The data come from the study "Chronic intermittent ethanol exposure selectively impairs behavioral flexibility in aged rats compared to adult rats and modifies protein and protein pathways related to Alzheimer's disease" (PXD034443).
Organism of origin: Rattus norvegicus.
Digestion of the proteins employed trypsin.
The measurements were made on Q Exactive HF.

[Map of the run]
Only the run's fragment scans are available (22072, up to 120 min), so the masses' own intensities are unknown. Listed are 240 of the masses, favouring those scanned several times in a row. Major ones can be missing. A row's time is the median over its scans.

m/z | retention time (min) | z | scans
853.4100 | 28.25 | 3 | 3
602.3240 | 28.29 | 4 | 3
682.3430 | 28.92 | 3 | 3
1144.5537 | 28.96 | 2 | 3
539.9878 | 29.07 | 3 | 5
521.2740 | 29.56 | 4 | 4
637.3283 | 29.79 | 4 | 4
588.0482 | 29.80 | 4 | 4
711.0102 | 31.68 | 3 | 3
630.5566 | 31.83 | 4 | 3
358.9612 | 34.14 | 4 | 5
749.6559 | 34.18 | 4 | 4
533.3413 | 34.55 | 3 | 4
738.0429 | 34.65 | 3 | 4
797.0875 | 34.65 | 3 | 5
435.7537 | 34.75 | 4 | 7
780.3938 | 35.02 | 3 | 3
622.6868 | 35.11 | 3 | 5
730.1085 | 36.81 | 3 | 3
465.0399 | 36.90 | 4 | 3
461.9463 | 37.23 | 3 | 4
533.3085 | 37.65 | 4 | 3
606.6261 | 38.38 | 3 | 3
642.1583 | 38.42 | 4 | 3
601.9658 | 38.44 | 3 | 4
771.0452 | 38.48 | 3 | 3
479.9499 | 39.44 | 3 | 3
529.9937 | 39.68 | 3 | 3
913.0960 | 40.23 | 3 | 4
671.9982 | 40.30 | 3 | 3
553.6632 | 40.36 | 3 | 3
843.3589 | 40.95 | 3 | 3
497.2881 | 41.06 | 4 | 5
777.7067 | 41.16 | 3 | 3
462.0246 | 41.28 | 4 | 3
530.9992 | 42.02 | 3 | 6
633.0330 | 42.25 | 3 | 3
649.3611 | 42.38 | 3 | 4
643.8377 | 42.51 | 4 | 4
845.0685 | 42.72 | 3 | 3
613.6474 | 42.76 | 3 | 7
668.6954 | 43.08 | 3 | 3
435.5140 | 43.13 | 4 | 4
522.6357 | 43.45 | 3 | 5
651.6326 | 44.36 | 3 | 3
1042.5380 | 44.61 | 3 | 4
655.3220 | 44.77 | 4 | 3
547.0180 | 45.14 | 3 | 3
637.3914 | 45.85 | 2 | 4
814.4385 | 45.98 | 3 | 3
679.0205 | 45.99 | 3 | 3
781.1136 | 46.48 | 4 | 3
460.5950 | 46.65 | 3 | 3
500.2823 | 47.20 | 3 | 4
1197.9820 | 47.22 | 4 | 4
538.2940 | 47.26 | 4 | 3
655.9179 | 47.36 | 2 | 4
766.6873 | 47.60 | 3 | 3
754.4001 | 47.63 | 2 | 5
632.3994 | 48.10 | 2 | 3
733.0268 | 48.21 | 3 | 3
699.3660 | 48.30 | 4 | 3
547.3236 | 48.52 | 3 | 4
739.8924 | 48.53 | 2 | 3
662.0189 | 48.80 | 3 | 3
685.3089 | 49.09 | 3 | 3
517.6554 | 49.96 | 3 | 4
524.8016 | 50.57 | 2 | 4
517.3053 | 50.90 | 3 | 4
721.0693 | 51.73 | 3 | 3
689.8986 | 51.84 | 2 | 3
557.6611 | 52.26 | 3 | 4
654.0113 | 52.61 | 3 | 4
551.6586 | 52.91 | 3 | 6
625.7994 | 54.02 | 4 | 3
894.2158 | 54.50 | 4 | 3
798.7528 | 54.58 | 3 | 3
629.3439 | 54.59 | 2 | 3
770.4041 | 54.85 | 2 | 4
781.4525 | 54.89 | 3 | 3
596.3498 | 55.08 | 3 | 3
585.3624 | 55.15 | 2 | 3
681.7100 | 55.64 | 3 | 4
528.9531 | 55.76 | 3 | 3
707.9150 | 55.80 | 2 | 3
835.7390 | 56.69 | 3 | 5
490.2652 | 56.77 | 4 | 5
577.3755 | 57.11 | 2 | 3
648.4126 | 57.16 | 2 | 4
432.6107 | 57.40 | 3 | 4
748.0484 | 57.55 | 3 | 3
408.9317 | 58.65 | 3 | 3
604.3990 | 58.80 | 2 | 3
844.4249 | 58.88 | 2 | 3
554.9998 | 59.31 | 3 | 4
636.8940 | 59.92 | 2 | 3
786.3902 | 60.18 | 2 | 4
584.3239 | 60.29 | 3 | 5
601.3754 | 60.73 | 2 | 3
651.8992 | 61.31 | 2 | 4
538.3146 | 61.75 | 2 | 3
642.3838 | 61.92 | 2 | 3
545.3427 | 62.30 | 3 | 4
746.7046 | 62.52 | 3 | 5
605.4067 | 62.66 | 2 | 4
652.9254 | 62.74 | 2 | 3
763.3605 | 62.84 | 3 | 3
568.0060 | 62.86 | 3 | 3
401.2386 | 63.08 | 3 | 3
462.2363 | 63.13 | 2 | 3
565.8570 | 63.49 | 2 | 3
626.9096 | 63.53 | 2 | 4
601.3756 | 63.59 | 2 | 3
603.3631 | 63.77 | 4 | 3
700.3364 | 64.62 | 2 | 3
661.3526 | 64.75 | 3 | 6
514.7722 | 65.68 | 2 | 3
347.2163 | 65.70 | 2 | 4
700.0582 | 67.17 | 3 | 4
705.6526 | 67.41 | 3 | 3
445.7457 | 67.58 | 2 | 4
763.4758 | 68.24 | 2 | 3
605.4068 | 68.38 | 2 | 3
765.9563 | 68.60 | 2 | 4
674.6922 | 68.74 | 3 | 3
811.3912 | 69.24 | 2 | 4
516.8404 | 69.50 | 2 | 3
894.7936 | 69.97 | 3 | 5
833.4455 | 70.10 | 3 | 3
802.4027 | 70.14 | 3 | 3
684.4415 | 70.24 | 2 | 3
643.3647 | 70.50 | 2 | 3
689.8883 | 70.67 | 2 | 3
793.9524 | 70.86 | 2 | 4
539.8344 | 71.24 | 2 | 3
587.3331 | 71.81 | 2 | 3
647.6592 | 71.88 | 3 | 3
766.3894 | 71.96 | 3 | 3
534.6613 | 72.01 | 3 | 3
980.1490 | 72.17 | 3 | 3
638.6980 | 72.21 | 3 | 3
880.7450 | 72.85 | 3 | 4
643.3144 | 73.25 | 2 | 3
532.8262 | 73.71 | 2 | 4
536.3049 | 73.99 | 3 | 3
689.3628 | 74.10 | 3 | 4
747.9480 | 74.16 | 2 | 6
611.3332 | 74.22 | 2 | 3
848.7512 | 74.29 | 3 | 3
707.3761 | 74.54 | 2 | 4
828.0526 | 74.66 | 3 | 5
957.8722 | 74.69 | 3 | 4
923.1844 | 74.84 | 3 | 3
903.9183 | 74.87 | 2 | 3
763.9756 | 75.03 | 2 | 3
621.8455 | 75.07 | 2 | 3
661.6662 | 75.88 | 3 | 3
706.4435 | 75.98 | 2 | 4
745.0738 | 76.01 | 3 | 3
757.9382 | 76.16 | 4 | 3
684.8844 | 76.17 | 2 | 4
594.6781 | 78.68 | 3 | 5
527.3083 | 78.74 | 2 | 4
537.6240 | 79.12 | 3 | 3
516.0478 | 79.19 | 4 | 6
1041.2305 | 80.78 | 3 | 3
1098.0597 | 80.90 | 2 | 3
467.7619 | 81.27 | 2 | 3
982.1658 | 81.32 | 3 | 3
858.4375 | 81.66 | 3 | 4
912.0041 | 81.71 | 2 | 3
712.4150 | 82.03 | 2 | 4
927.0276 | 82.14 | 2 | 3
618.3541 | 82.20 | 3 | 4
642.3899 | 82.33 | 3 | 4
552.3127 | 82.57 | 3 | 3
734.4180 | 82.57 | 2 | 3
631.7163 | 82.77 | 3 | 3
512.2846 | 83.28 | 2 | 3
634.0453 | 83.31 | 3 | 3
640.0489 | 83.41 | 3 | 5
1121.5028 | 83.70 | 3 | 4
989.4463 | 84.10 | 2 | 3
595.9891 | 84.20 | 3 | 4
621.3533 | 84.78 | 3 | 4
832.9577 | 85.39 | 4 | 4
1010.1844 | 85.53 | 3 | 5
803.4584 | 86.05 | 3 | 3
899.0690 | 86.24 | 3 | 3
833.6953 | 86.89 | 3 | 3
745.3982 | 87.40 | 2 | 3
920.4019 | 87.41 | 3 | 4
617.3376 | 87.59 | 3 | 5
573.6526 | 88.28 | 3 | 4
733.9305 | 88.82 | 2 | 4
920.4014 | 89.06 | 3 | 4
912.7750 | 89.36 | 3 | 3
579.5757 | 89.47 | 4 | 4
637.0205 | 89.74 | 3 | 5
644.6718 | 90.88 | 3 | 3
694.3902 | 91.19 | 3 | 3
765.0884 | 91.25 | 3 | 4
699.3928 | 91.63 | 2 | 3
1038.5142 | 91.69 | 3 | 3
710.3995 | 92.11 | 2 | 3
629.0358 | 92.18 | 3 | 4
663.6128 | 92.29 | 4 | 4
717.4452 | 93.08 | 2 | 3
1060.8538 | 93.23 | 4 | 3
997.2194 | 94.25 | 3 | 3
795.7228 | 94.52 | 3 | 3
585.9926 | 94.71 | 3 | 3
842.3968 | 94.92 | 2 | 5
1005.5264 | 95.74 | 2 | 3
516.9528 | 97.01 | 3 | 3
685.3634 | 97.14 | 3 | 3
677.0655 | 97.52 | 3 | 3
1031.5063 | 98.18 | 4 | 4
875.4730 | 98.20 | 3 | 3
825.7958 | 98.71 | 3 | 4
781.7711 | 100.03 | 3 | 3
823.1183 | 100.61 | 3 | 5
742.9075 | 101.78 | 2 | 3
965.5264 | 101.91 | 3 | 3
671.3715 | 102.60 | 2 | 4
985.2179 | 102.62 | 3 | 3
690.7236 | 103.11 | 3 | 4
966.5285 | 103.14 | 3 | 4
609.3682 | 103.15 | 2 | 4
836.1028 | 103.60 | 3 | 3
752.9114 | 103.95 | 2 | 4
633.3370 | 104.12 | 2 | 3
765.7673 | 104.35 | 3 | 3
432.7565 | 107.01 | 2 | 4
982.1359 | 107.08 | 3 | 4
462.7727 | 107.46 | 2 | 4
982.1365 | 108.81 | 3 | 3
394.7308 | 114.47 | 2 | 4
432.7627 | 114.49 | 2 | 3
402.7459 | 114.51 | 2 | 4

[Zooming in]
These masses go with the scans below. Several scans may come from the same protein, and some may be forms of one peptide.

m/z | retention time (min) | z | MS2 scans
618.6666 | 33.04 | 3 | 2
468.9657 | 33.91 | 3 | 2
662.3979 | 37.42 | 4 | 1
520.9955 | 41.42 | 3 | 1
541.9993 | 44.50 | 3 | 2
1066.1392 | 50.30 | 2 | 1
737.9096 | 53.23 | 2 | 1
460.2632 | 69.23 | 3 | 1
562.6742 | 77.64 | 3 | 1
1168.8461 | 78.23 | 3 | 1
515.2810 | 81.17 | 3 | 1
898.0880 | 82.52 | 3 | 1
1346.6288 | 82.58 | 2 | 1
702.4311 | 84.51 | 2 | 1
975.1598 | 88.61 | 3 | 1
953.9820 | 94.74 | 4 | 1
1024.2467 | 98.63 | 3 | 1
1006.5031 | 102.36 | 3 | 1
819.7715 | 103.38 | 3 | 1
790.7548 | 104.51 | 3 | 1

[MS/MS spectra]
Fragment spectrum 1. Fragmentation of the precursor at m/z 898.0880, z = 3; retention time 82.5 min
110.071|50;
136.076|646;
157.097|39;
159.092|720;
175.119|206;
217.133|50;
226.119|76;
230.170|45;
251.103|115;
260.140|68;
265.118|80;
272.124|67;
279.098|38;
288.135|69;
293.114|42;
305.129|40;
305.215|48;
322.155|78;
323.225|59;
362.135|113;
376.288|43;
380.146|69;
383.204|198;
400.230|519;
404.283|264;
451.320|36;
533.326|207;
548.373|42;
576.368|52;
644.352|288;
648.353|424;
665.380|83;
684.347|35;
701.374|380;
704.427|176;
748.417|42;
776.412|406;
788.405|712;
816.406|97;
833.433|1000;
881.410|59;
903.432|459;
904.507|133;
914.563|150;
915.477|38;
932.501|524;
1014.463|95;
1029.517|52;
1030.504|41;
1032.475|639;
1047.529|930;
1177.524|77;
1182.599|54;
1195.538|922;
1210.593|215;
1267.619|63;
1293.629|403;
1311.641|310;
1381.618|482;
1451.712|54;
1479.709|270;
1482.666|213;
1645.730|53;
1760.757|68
Possible sequences:
  [+304.2071]-VEDQGVDYTWYEDSGPFPQR, 99%
Annotated peaks: 136.076 Y immonium | 157.097 internal GV | 159.092 W immonium | 175.119 y1 | 226.119 internal PQ | 251.103 internal DY-CO | 260.140 internal TW-CO | 265.118 internal YT | 272.124 internal GVD | 279.098 internal DY | 288.135 internal TW | 293.114 internal YE | 305.215 intact tag | 362.135 internal DYT-H2O | 376.288 a1 | 380.146 internal DYT | 383.204 y3-NH3 | 400.230 y3 | 404.283 b1 | 533.326 b2 | 644.352 y5 | 648.353 b3 | 684.347 y6-NH3 | 701.374 y6 | 748.417 a4 | 776.412 b4 | 788.405 y7 | 816.406 b5-NH3 | 833.433 b5 | 903.432 y8 | 904.507 a6 | 915.477 b6-NH3 | 932.501 b6 | 1014.463 y9-H2O | 1029.517 b7-H2O | 1030.504 b7-NH3 | 1032.475 y9 | 1047.529 b7 | 1177.524 y10-H2O | 1182.599 a8 | 1195.538 y10 | 1210.593 b8 | 1293.629 b9-H2O | 1311.641 b9 | 1381.618 y11 | 1479.709 b10-H2O | 1482.666 y12 | 1645.730 y13 | 1760.757 y14

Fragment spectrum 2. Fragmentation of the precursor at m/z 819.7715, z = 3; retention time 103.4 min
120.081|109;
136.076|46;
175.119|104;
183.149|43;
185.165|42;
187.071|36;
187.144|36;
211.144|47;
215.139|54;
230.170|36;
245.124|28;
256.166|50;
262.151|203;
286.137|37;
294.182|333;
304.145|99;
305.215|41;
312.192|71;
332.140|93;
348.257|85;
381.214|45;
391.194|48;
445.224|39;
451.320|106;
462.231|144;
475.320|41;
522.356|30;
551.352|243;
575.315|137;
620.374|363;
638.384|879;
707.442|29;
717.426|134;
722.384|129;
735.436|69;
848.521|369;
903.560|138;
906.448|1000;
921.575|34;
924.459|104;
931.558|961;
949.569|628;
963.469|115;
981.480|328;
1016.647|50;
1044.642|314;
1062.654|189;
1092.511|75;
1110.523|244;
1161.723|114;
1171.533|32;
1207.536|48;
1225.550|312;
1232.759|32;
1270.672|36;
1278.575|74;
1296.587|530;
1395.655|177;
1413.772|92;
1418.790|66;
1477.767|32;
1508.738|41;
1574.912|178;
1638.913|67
Possible sequences:
  [+304.2071]-FVSPLTLVADEGW[+15.9949]FIAESR, 90%
Annotated peaks: 120.081 F immonium | 175.119 y1 | 183.149 internal PL-CO | 187.071 internal AD | 187.144 internal LT-CO | 211.144 internal PL | 215.139 internal LT | 245.124 y2-NH3 | 262.151 y2 | 286.137 internal VAD | 294.182 internal PLT-H2O | 305.215 intact tag | 312.192 internal PLT | 391.194 y3 | 462.231 y4 | 551.352 b2 | 575.315 y5 | 620.374 b3-H2O | 638.384 b3 | 707.442 a4 | 717.426 b4-H2O | 722.384 y6 | 735.436 b4 | 848.521 b5 | 906.448 y7-H2O | 921.575 a6 | 924.459 y7 | 931.558 b6-H2O | 949.569 b6 | 963.469 y8-H2O | 981.480 y8 | 1044.642 b7-H2O | 1062.654 b7 | 1092.511 y9-H2O | 1110.523 y9 | 1161.723 b8 | 1207.536 y10-H2O | 1225.550 y10 | 1232.759 b9 | 1278.575 y11-H2O | 1296.587 y11 | 1395.655 y12 | 1508.738 y13

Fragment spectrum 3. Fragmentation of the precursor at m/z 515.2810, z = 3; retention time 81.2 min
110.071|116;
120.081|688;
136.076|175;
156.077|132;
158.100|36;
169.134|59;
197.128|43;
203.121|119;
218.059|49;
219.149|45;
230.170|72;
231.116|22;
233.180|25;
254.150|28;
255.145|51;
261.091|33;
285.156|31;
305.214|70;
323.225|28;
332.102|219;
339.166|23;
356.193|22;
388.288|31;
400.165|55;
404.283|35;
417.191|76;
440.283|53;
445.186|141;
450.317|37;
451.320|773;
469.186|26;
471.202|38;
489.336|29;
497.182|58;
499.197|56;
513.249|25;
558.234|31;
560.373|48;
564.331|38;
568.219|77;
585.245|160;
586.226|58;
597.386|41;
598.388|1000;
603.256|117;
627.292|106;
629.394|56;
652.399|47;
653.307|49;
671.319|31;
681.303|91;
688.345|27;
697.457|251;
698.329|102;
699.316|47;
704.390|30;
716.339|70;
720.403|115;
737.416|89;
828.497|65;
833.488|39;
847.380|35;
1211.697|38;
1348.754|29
Possible sequences:
  C[+57.0215]GNIASIMVFK[+304.2071], 99%
Annotated peaks: 120.081 F immonium | 203.121 internal MV-CO | 218.059 b2 | 231.116 internal MV | 285.156 internal GNI | 305.214 intact tag | 332.102 b3 | 356.193 internal GNIA | 417.191 a4 | 445.186 b4 | 451.320 y1 | 499.197 b5-NH3 | 585.245 b6-H2O | 586.226 b6-NH3 | 598.388 y2 | 603.256 b6 | 688.345 a7 | 697.457 y3 | 698.329 b7-H2O | 699.316 b7-NH3 | 716.339 b7 | 828.497 y4 | 847.380 b8

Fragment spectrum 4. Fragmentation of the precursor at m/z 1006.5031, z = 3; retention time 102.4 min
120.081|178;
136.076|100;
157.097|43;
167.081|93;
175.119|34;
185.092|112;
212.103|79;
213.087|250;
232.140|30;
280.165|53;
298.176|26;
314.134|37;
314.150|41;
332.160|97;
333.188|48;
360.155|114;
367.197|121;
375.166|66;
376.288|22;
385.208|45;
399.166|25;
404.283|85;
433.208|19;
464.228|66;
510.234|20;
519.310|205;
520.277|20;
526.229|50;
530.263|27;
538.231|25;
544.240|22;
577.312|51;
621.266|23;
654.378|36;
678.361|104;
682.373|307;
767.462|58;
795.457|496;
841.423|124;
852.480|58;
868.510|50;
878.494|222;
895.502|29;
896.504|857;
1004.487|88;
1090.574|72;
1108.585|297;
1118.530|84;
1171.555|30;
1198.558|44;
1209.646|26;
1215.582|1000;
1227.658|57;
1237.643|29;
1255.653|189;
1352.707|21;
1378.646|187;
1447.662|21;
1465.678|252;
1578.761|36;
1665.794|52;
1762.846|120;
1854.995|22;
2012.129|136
Possible sequences:
  [+304.2071]-VDYLTPDFPSLSYPNYYTLMTGR, 99%
Annotated peaks: 120.081 F immonium | 136.076 Y immonium | 157.097 internal PS-CO | 167.081 internal PS-H2O | 175.119 y1 | 185.092 internal PS | 212.103 internal PN | 213.087 internal PD | 232.140 y2 | 280.165 internal PSL-H2O | 298.176 internal PSL | 314.134 internal TPD | 314.150 internal FPS-H2O | 332.160 internal FPS | 333.188 y3 | 360.155 internal PDF | 375.166 internal YPN | 376.288 a1 | 385.208 internal PSLS | 404.283 b1 | 464.228 y4 | 519.310 b2 | 538.231 internal YPNY | 544.240 internal PDFPS | 577.312 y5 | 654.378 a3 | 678.361 y6 | 682.373 b3 | 767.462 a4 | 795.457 b4 | 841.423 y7 | 868.510 a5 | 878.494 b5-H2O | 896.504 b5 | 1004.487 y8 | 1090.574 b7-H2O | 1108.585 b7 | 1118.530 y9 | 1198.558 y10-NH3 | 1215.582 y10 | 1227.658 a8 | 1237.643 b8-H2O | 1255.653 b8 | 1352.707 b9 | 1378.646 y11 | 1447.662 y12-H2O | 1465.678 y12 | 1578.761 y13 | 1665.794 y14 | 1762.846 y15

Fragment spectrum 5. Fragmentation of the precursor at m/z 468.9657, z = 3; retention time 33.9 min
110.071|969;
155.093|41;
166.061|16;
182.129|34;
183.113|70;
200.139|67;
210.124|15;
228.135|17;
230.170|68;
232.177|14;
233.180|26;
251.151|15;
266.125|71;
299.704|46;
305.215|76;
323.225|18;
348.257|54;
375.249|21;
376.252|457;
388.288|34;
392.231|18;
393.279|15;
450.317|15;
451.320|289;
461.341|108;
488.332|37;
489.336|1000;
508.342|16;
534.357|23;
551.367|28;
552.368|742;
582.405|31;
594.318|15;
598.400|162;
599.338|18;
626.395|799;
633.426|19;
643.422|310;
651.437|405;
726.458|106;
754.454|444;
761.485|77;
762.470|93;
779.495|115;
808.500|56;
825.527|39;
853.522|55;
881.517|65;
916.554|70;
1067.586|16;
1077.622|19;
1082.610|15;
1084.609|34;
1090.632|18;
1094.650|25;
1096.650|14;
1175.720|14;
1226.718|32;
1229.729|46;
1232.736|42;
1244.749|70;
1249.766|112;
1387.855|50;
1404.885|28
Possible sequences:
  [+304.2071]-ALNLHTK[+304.2071], 80%
Annotated peaks: 110.071 H immonium | 200.139 internal LN-CO | 228.135 internal LN | 251.151 internal LH | 305.215 intact tag | 348.257 a1 | 376.252 b1 | 451.320 y1 | 461.341 a2 | 489.336 b2 | 534.357 y2-H2O | 552.368 y2 | 825.527 a5 | 853.522 b5 | 916.554 y5 | 1404.885 prec

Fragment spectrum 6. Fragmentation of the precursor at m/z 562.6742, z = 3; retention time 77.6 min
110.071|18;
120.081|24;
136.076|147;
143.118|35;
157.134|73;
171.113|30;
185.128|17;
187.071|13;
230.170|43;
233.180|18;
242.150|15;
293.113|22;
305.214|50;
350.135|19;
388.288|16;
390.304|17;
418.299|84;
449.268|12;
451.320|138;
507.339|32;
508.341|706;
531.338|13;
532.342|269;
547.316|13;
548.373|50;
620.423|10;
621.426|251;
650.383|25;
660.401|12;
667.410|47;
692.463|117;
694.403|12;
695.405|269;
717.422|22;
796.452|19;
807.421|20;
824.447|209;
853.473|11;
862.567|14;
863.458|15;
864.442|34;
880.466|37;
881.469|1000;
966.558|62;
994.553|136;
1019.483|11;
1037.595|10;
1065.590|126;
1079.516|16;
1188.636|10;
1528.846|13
Possible sequences:
  [+304.2071]-LNYEGLAIGK[+304.2071], 99%
Annotated peaks: 136.076 Y immonium | 143.118 internal GL-CO | 157.134 internal LA-CO | 171.113 internal GL | 185.128 internal LA | 187.071 internal EG | 242.150 internal GLA | 293.113 internal YE | 305.214 intact tag | 350.135 internal YEG | 390.304 a1 | 418.299 b1 | 451.320 y1 | 508.341 y2 | 532.342 b2 | 621.426 y3 | 667.410 a3 | 692.463 y4 | 695.405 b3 | 796.452 a4 | 807.421 b4-NH3 | 824.447 b4 | 853.473 a5 | 862.567 y6 | 863.458 b5-H2O | 864.442 b5-NH3 | 881.469 b5 | 966.558 a6 | 994.553 b6 | 1037.595 a7 | 1065.590 b7

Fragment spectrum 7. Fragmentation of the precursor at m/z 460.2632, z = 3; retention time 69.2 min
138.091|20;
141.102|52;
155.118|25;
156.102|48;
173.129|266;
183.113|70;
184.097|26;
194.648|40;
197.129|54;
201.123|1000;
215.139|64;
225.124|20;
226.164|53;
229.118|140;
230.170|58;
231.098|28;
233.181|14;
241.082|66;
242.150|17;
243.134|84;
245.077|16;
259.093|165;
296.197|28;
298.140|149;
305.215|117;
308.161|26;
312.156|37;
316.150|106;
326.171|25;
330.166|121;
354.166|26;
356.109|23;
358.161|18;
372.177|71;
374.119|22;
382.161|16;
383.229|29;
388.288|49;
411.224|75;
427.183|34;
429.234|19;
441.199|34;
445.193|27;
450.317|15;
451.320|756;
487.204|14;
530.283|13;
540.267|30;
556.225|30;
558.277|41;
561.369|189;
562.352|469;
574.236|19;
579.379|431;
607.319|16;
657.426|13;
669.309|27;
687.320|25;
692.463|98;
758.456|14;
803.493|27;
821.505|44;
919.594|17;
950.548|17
Possible sequences:
  DLSLEEIQK[+304.2071], 99%
Annotated peaks: 201.123 a2 | 215.139 internal LE-CO | 225.124 internal LE-H2O | 226.164 y1++ | 229.118 b2 | 231.098 internal EE-CO | 241.082 internal EE-H2O | 242.150 internal IQ | 243.134 internal LE | 259.093 internal EE | 298.140 b3-H2O | 305.215 intact tag | 312.156 internal SLE-H2O | 316.150 b3 | 330.166 internal SLE | 354.166 internal LEE-H2O | 372.177 internal LEE | 411.224 b4-H2O | 429.234 b4 | 451.320 y1 | 530.283 a5 | 540.267 b5-H2O | 558.277 b5 | 561.369 y2-H2O | 562.352 y2-NH3 | 579.379 y2 | 669.309 b6-H2O | 687.320 b6 | 692.463 y3 | 803.493 y4-H2O | 821.505 y4 | 950.548 y5

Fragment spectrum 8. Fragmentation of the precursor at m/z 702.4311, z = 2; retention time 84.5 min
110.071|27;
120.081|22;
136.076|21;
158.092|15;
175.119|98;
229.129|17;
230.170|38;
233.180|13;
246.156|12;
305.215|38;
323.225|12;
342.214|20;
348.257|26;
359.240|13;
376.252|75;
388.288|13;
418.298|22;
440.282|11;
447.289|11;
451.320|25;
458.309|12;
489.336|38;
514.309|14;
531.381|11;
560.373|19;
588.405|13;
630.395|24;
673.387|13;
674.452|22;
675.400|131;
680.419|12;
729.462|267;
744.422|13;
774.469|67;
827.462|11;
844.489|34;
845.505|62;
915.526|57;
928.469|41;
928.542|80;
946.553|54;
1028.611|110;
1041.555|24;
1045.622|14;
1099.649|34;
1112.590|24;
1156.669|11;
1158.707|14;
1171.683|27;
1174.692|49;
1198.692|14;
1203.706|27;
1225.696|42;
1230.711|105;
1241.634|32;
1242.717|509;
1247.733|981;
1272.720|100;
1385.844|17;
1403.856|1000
Possible sequences:
  [+304.2071]-ALADVATVLAR, 99%
Annotated peaks: 158.092 y1-NH3 | 175.119 y1 | 229.129 y2-NH3 | 246.156 y2 | 305.215 intact tag | 342.214 y3-NH3 | 348.257 a1 | 359.240 y3 | 376.252 b1 | 458.309 y4 | 489.336 b2 | 560.373 b3 | 630.395 y6 | 675.400 b4 | 729.462 y7 | 774.469 b5 | 827.462 y8-NH3 | 844.489 y8 | 845.505 b6 | 915.526 y9 | 928.542 b7-H2O | 946.553 b7 | 1028.611 y10 | 1045.622 b8 | 1158.707 b9 | 1403.856 prec

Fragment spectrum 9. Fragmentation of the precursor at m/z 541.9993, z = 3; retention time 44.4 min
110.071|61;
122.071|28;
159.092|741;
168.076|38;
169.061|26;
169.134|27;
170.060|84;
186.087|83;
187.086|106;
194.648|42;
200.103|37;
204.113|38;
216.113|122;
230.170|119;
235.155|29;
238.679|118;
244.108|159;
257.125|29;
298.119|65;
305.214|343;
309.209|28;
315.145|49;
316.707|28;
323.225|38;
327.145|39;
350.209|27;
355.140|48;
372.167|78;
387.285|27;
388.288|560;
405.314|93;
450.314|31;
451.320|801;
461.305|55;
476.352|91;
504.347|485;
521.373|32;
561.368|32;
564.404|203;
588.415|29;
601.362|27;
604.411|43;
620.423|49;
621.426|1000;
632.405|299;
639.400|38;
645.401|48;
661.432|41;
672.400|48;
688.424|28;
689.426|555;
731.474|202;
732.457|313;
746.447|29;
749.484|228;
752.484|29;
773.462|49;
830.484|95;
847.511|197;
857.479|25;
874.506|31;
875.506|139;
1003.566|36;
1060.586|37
Possible sequences:
  K[+304.2071]AQGWQGLK[+304.2071], 95%
Annotated peaks: 159.092 W immonium | 186.087 internal QG | 200.103 internal AQ | 216.113 internal GW-CO | 244.108 internal GW | 257.125 internal AQG | 305.214 intact tag | 315.145 internal WQ | 316.707 b3++ | 372.167 internal QGW | 405.314 a1 | 451.320 y1 | 476.352 a2 | 504.347 b2 | 564.404 y2 | 604.411 a3 | 621.426 y3 | 632.405 b3 | 661.432 a4 | 672.400 b4-NH3 | 689.426 b4 | 731.474 y4-H2O | 732.457 y4-NH3 | 749.484 y4 | 847.511 a5 | 875.506 b5 | 1003.566 b6 | 1060.586 b7

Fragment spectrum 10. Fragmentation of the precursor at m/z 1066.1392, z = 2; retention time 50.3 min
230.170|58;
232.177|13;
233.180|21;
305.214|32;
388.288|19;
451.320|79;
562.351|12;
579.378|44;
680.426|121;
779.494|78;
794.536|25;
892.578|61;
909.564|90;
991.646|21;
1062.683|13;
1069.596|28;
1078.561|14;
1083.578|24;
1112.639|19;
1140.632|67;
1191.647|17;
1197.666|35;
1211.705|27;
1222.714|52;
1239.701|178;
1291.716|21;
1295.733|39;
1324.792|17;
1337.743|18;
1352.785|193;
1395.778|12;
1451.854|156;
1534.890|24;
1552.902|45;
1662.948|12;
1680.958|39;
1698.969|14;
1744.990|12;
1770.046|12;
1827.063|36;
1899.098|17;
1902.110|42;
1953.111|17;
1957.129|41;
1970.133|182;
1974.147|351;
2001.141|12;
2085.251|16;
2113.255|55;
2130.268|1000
Possible sequences:
  [+304.2071]-GK[+304.2071]DC[+57.0215]AVIVTQK[+304.2071], 99%
Annotated peaks: 305.214 intact tag | 451.320 y1 | 562.351 y2-NH3 | 579.378 y2 | 680.426 y3 | 779.494 y4 | 794.536 b2 | 892.578 y5 | 909.564 b3 | 991.646 y6 | 1062.683 y7 | 1069.596 b4 | 1112.639 a5 | 1140.632 b5 | 1211.705 a6 | 1222.714 y8 | 1239.701 b6 | 1324.792 a7 | 1337.743 y9 | 1352.785 b7 | 1451.854 b8 | 1534.890 b9-H2O | 1552.902 b9 | 1662.948 b10-H2O | 1680.958 b10 | 1770.046 y10

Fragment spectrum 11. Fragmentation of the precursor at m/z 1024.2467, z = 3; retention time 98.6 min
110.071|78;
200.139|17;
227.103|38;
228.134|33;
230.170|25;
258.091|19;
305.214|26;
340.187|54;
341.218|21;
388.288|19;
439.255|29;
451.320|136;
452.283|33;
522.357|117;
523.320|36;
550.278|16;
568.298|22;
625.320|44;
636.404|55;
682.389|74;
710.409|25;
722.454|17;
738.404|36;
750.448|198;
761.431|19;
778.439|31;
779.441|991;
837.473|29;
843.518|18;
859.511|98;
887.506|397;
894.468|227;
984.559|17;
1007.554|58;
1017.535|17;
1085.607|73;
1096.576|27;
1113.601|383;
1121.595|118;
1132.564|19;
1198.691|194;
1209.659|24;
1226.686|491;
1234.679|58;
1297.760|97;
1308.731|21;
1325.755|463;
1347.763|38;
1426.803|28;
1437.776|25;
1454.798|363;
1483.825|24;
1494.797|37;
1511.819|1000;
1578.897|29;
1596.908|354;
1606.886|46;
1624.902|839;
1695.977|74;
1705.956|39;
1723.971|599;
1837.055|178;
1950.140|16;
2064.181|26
Possible sequences:
  [+304.2071]-FALNHPELVEGLVLINIDPC[+57.0215]AK[+304.2071], 99%
Annotated peaks: 110.071 H immonium | 200.139 internal LN-CO | 227.103 internal PE | 228.134 internal LN | 258.091 internal PC[+57.0215] | 305.214 intact tag | 340.187 internal PEL | 341.218 internal LIN | 439.255 internal PELV | 451.320 y1 | 452.283 b1 | 522.357 y2 | 523.320 b2 | 568.298 internal PELVE | 625.320 internal PELVEG | 636.404 b3 | 682.389 y3 | 722.454 a4 | 750.448 b4 | 761.431 y4-H2O | 779.441 y4 | 859.511 a5 | 887.506 b5 | 894.468 y5 | 984.559 b6 | 1007.554 y6 | 1085.607 a7 | 1096.576 b7-NH3 | 1113.601 b7 | 1121.595 y7 | 1198.691 a8 | 1209.659 b8-NH3 | 1226.686 b8 | 1234.679 y8 | 1297.760 a9 | 1308.731 b9-NH3 | 1325.755 b9 | 1347.763 y9 | 1426.803 a10 | 1437.776 b10-NH3 | 1454.798 b10 | 1483.825 a11 | 1494.797 b11-NH3 | 1511.819 b11 | 1596.908 a12 | 1606.886 b12-H2O | 1624.902 b12 | 1695.977 a13 | 1705.956 b13-H2O | 1723.971 b13 | 1837.055 b14 | 1950.140 b15 | 2064.181 b16

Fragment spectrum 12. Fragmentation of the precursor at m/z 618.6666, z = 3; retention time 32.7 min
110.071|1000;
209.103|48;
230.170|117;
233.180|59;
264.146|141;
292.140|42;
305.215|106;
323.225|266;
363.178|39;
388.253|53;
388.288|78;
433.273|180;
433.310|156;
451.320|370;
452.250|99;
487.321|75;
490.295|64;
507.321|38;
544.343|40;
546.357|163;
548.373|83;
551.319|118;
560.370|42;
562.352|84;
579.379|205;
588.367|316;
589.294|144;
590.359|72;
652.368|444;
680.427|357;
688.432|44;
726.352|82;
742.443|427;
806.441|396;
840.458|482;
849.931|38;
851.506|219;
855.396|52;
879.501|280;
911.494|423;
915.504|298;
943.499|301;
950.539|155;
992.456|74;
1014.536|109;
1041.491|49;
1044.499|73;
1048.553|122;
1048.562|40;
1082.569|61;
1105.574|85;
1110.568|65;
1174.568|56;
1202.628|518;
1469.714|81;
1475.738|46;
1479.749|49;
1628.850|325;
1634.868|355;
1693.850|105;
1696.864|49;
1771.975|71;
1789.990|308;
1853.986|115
Possible sequences: no peptide assigned

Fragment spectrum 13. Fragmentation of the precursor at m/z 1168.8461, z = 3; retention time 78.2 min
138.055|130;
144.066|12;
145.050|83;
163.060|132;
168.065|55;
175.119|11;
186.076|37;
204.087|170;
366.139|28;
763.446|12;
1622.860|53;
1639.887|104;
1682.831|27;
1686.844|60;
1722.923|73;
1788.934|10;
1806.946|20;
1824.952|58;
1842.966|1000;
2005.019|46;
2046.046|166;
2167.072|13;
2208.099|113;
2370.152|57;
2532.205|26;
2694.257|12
Possible sequences:
  [+304.2071]-AN[+1864.6342]NSWFQSILR, 90%
Annotated peaks: 138.055 HexNAc fragment oxonium | 144.066 HexNAc fragment oxonium | 168.065 HexNAc-2H2O oxonium | 175.119 y1 | 186.076 HexNAc-H2O oxonium | 204.087 HexNAc oxonium | 366.139 HexHexNAc oxonium | 763.446 y6 | 1639.887 Y0 | 1842.966 Y1 | 2046.046 Y2 | 2208.099 Y3 | 2370.152 Y4 | 2532.205 Y5

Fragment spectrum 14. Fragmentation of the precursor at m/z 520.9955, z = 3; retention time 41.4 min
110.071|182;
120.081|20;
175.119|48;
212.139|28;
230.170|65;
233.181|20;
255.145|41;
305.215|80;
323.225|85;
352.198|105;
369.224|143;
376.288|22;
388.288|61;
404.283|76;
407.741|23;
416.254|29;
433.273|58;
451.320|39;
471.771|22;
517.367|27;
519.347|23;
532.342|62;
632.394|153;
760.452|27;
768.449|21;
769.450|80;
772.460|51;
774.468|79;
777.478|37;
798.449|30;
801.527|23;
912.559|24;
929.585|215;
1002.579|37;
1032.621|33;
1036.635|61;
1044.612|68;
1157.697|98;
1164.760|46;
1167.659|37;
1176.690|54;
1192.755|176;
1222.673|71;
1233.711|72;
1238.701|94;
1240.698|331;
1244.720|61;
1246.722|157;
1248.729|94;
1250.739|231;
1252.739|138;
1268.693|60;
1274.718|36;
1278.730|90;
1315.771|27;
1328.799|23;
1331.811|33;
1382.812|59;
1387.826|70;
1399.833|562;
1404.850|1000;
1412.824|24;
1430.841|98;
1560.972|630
Possible sequences:
  [+304.2071]-VLDQK[+304.2071]PPR, 99%
Annotated peaks: 175.119 y1 | 255.145 y2-NH3 | 305.215 intact tag | 352.198 y3-NH3 | 369.224 y3 | 376.288 a1 | 404.283 b1 | 517.367 b2 | 632.394 b3 | 760.452 b4 | 801.527 y4 | 912.559 y5-NH3 | 929.585 y5 | 1044.612 y6 | 1157.697 y7 | 1164.760 a5 | 1192.755 b5 | 1560.972 prec

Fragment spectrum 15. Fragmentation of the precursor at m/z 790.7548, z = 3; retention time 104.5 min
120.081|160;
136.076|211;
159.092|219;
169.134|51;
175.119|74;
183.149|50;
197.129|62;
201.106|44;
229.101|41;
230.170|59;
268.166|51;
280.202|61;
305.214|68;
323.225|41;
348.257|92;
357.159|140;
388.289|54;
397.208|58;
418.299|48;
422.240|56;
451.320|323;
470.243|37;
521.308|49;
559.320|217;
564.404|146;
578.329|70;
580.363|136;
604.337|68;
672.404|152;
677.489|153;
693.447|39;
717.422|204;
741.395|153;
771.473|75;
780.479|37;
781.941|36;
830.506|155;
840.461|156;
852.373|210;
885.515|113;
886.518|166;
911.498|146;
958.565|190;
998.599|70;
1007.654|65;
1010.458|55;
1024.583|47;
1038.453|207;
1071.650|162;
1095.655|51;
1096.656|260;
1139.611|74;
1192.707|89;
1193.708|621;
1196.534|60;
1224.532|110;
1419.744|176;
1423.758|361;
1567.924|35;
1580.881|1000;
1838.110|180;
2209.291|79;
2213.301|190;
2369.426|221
Possible sequences:
  [+304.2071]-MADDDWWPMQILIK[+304.2071], 90%
Annotated peaks: 159.092 W immonium | 305.214 intact tag | 451.320 y1 | 564.404 y2 | 677.489 y3 | 852.373 b5 | 1010.458 a6 | 1038.453 b6 | 1196.534 a7 | 1224.532 b7

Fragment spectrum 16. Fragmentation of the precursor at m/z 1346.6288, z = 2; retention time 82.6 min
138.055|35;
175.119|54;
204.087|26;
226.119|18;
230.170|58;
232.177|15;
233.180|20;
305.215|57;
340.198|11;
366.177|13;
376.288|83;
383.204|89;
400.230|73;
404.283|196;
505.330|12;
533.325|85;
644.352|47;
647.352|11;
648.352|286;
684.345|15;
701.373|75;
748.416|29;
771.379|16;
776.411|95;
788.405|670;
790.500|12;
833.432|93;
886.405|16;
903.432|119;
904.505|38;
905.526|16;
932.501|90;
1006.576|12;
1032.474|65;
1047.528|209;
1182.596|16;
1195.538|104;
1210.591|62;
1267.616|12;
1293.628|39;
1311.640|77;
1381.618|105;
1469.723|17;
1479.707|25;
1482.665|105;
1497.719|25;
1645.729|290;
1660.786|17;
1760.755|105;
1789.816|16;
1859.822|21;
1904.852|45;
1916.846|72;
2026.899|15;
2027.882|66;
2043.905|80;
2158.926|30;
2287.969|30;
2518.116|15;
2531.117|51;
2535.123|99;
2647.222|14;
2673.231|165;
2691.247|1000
Same neutral mass as scan 1, at another charge and at about the same time. Shared peaks include that scan's y7, y8, y9, y10, y11, y12, y13 and y14.
Possible sequences:
  [+304.2071]-VEDQGVDYTWYEDSGPFPQR, 99%
Annotated peaks: 175.119 y1 | 226.119 internal PQ | 305.215 intact tag | 376.288 a1 | 383.204 y3-NH3 | 400.230 y3 | 404.283 b1 | 505.330 a2 | 533.325 b2 | 644.352 y5 | 648.352 b3 | 684.345 y6-NH3 | 701.373 y6 | 748.416 a4 | 771.379 y7-NH3 | 776.411 b4 | 788.405 y7 | 833.432 b5 | 886.405 y8-NH3 | 903.432 y8 | 904.505 a6 | 932.501 b6 | 1032.474 y9 | 1047.528 b7 | 1182.596 a8 | 1195.538 y10 | 1210.591 b8 | 1293.628 b9-H2O | 1311.640 b9 | 1381.618 y11 | 1469.723 a10 | 1479.707 b10-H2O | 1482.665 y12 | 1497.719 b10 | 1645.729 y13 | 1660.786 b11 | 1760.755 y14 | 1789.816 b12 | 1859.822 y15 | 1904.852 b13 | 1916.846 y16 | 2026.899 y17-H2O | 2027.882 y17-NH3 | 2518.116 b19

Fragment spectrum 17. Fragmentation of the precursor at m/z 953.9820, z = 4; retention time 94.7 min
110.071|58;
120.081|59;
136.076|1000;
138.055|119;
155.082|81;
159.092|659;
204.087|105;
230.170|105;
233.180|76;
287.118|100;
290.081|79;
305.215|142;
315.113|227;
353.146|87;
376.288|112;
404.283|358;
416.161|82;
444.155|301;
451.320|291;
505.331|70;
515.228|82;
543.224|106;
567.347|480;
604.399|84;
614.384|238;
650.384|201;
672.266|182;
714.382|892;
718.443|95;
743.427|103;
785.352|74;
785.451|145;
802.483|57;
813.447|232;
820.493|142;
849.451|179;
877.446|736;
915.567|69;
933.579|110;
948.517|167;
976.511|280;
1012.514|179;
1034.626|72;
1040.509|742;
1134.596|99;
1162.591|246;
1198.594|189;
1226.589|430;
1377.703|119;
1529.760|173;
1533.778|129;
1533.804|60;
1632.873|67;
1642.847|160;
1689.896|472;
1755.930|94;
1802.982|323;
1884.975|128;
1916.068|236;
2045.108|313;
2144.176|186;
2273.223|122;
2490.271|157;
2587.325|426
Possible sequences:
  [+304.2071]-VYM[+15.9949]YYWPGC[+57.0215]EVEILGVRPTYC[+57.0215]LEYK[+304.2071], 99%
Annotated peaks: 136.076 Y immonium | 155.082 internal PG | 159.092 W immonium | 290.081 internal C[+57.0215]E | 305.215 intact tag | 315.113 internal PGC[+57.0215] | 376.288 a1 | 404.283 b1 | 444.155 internal PGC[+57.0215]E | 451.320 y1 | 543.224 internal PGC[+57.0215]EV | 567.347 b2 | 614.384 y2 | 650.384 b3-CH4SO | 672.266 internal PGC[+57.0215]EVE | 714.382 b3 | 743.427 y3 | 813.447 b4-CH4SO | 849.451 a4 | 877.446 b4 | 976.511 b5-CH4SO | 1012.514 a5 | 1040.509 b5 | 1162.591 b6-CH4SO | 1198.594 a6 | 1226.589 b6 | 1377.703 y8 | 1533.804 y9 | 1632.873 y10 | 1689.896 y11 | 1802.982 y12 | 1916.068 y13 | 2045.108 y14 | 2144.176 y15 | 2273.223 y16 | 2490.271 y18 | 2587.325 y19

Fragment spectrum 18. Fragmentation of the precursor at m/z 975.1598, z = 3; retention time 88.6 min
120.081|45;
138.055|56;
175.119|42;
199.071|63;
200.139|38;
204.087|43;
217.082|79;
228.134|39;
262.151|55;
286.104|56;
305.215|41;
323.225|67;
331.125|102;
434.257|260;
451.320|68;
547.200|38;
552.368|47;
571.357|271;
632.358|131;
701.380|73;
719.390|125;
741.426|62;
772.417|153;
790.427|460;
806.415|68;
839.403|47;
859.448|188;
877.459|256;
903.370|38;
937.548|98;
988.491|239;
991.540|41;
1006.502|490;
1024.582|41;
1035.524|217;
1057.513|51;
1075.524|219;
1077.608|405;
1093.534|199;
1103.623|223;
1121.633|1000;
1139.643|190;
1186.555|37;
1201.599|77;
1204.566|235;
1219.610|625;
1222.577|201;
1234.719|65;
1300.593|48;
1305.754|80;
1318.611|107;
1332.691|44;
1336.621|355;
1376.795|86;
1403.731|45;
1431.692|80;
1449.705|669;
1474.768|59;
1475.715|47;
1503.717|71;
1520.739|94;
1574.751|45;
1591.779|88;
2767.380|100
Possible sequences:
  [+304.2071]-EPTSASESENIAAIPSPVTS[+79.9663]PVLSR, 85%
  [+304.2071]-EPTSASESENIAAIPSPVT[+79.9663]SPVLSR, 15%
Too few site-determining ions to place the modification firmly.
Annotated peaks for the leading candidate: 175.119 y1 | 199.071 internal SE-H2O | 200.139 internal NI-CO | 217.082 internal SE | 228.134 internal NI | 262.151 y2 | 305.215 intact tag | 331.125 internal SEN | 434.257 b1 | 571.357 y5 | 632.358 b3 | 701.380 b4-H2O | 719.390 b4 | 741.426 y7-H3PO4 | 772.417 b5-H2O | 790.427 b5 | 839.403 y7 | 859.448 b6-H2O | 877.459 b6 | 937.548 y9-H3PO4 | 988.491 b7-H2O | 1006.502 b7 | 1024.582 y10-H3PO4 | 1035.524 y9 | 1075.524 b8-H2O | 1093.534 b8 | 1121.633 y11-H3PO4 | 1201.599 y11-H2O | 1204.566 b9-H2O | 1219.610 y11 | 1222.577 b9 | 1234.719 y12-H3PO4 | 1305.754 y13-H3PO4 | 1318.611 b10-H2O | 1332.691 y12 | 1336.621 b10 | 1376.795 y14-H3PO4 | 1403.731 y13 | 1431.692 b11-H2O | 1449.705 b11 | 1474.768 y14 | 1503.717 b12-NH3 | 1520.739 b12 | 1574.751 b13-NH3 | 1591.779 b13

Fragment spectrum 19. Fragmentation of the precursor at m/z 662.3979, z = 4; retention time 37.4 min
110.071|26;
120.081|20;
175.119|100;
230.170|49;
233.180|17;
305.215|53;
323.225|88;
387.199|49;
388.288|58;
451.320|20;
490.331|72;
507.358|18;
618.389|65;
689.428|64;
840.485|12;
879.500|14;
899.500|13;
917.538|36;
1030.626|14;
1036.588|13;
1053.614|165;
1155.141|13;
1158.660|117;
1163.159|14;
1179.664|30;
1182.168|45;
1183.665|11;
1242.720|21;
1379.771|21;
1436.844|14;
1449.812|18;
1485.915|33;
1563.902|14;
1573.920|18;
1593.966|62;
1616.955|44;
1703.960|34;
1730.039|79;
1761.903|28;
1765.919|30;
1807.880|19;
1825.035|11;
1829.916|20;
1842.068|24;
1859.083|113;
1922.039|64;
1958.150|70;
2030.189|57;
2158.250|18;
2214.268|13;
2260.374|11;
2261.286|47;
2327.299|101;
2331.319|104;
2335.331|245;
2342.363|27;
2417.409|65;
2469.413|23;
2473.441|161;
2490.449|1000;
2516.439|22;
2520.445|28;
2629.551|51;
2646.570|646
Possible sequences:
  [+304.2071]-KGQAVELMK[+304.2071]PHK[+304.2071]PDR, 80%
  K[+304.2071]GQAVELMK[+304.2071]PHK[+304.2071]PDR, 20%
Too few site-determining ions to place the modification firmly.
Annotated peaks for the leading candidate: 110.071 H immonium | 175.119 y1 | 305.215 intact tag | 387.199 y3 | 490.331 b2 | 618.389 b3 | 689.428 b4 | 879.500 internal PHK[+304.2071]PD | 917.538 b6 | 1030.626 b7 | 1036.588 y6-NH3 | 1053.614 y6 | 1485.915 y7 | 1593.966 b9 | 1616.955 y8 | 1730.039 y9 | 1842.068 y10-NH3 | 1859.083 y10 | 1958.150 y11 | 2214.268 y14 | 2260.374 b12 | 2646.570 prec

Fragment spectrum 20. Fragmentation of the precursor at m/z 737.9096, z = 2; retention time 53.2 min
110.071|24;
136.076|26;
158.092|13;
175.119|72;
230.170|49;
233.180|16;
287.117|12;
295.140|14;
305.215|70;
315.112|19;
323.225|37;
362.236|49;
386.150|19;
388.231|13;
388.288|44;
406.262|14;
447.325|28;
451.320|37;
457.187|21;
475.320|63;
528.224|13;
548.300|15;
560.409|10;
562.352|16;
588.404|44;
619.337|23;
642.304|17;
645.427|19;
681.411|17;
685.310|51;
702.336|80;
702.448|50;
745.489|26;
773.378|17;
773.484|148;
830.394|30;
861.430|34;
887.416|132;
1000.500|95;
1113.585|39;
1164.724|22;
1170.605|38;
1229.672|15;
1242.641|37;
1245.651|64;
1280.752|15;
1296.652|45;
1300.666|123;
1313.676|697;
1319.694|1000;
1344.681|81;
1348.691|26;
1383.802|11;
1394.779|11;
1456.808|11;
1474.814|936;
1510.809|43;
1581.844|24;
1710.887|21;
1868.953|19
Possible sequences:
  [+304.2071]-GLLGGAPGC[+57.0215]AAAR, 99%
Annotated peaks: 158.092 y1-NH3 | 175.119 y1 | 305.215 intact tag | 315.112 internal PGC[+57.0215] | 362.236 b1 | 386.150 internal APGC[+57.0215] | 388.231 y4 | 447.325 a2 | 457.187 internal PGC[+57.0215]AA | 475.320 b2 | 528.224 internal PGC[+57.0215]AAA | 560.409 a3 | 588.404 b3 | 645.427 b4 | 685.310 y7-NH3 | 702.336 y7 | 702.448 b5 | 745.489 a6 | 773.378 y8 | 773.484 b6 | 830.394 y9 | 887.416 y10 | 1000.500 y11 | 1113.585 y12 | 1229.672 b11 | 1474.814 prec

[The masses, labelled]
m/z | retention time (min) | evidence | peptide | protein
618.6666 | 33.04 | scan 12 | unknown | -
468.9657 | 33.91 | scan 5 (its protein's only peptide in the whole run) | [+304.2071]-ALNLHTK[+304.2071] (uncertain) | Dglucy, if the peptide is right (rests on one peptide)
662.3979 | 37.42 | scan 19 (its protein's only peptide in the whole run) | [+304.2071]-KGQAVELMK[+304.2071]PHK[+304.2071]PDR (site uncertain) | Ppm1e (rests on one peptide)
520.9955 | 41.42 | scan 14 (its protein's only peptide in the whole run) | [+304.2071]-VLDQK[+304.2071]PPR | Map9 (rests on one peptide)
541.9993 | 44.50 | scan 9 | K[+304.2071]AQGWQGLK[+304.2071] | Ppid
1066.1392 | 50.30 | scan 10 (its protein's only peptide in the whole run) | [+304.2071]-GK[+304.2071]DC[+57.0215]AVIVTQK[+304.2071] | Psma6 (rests on one peptide)
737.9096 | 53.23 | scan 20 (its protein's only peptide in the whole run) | [+304.2071]-GLLGGAPGC[+57.0215]AAAR | Ddn (rests on one peptide)
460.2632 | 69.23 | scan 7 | DLSLEEIQK[+304.2071] | Stmn1 (or a close relative)
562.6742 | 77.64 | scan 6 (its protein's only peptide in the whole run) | [+304.2071]-LNYEGLAIGK[+304.2071] | Angel2 (rests on one peptide)
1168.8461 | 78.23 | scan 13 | [+304.2071]-AN[+1864.6342]NSWFQSILR | Ncstn
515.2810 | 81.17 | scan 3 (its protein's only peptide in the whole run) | C[+57.0215]GNIASIMVFK[+304.2071] | Ppp6c (rests on one peptide)
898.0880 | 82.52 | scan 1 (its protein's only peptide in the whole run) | [+304.2071]-VEDQGVDYTWYEDSGPFPQR | Cd48 (rests on one peptide)
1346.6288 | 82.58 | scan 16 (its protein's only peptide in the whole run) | [+304.2071]-VEDQGVDYTWYEDSGPFPQR | Cd48 (rests on one peptide)
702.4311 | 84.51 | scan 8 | [+304.2071]-ALADVATVLAR | Ncstn
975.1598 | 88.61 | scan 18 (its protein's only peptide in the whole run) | [+304.2071]-EPTSASESENIAAIPSPVTS[+79.9663]PVLSR (site uncertain) | Ddhd1 (rests on one peptide)
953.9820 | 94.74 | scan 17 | [+304.2071]-VYM[+15.9949]YYWPGC[+57.0215]EVEILGVRPTYC[+57.0215]LEYK[+304.2071] | Enpp6
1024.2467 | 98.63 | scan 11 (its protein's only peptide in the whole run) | [+304.2071]-FALNHPELVEGLVLINIDPC[+57.0215]AK[+304.2071] | Ndrg3 (rests on one peptide)
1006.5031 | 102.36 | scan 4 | [+304.2071]-VDYLTPDFPSLSYPNYYTLMTGR | Enpp6
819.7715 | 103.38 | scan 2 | [+304.2071]-FVSPLTLVADEGW[+15.9949]FIAESR | Enpp6
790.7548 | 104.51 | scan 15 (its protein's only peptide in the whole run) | [+304.2071]-MADDDWWPMQILIK[+304.2071] | Usp34 (rests on one peptide)

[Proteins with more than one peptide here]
- Scans 2, 4 and 17: 3 peptides of Glycerophosphocholine cholinephosphodiesterase ENPP6 (Enpp6, B0BND0). These scans cover residues 60-82, 134-158 and 315-333 of its 440 residues.
- Scans 8 and 13: 2 peptides of Nicastrin (Ncstn, Q8CGU6). These scans cover residues 485-495 and 528-538 of its 708 residues.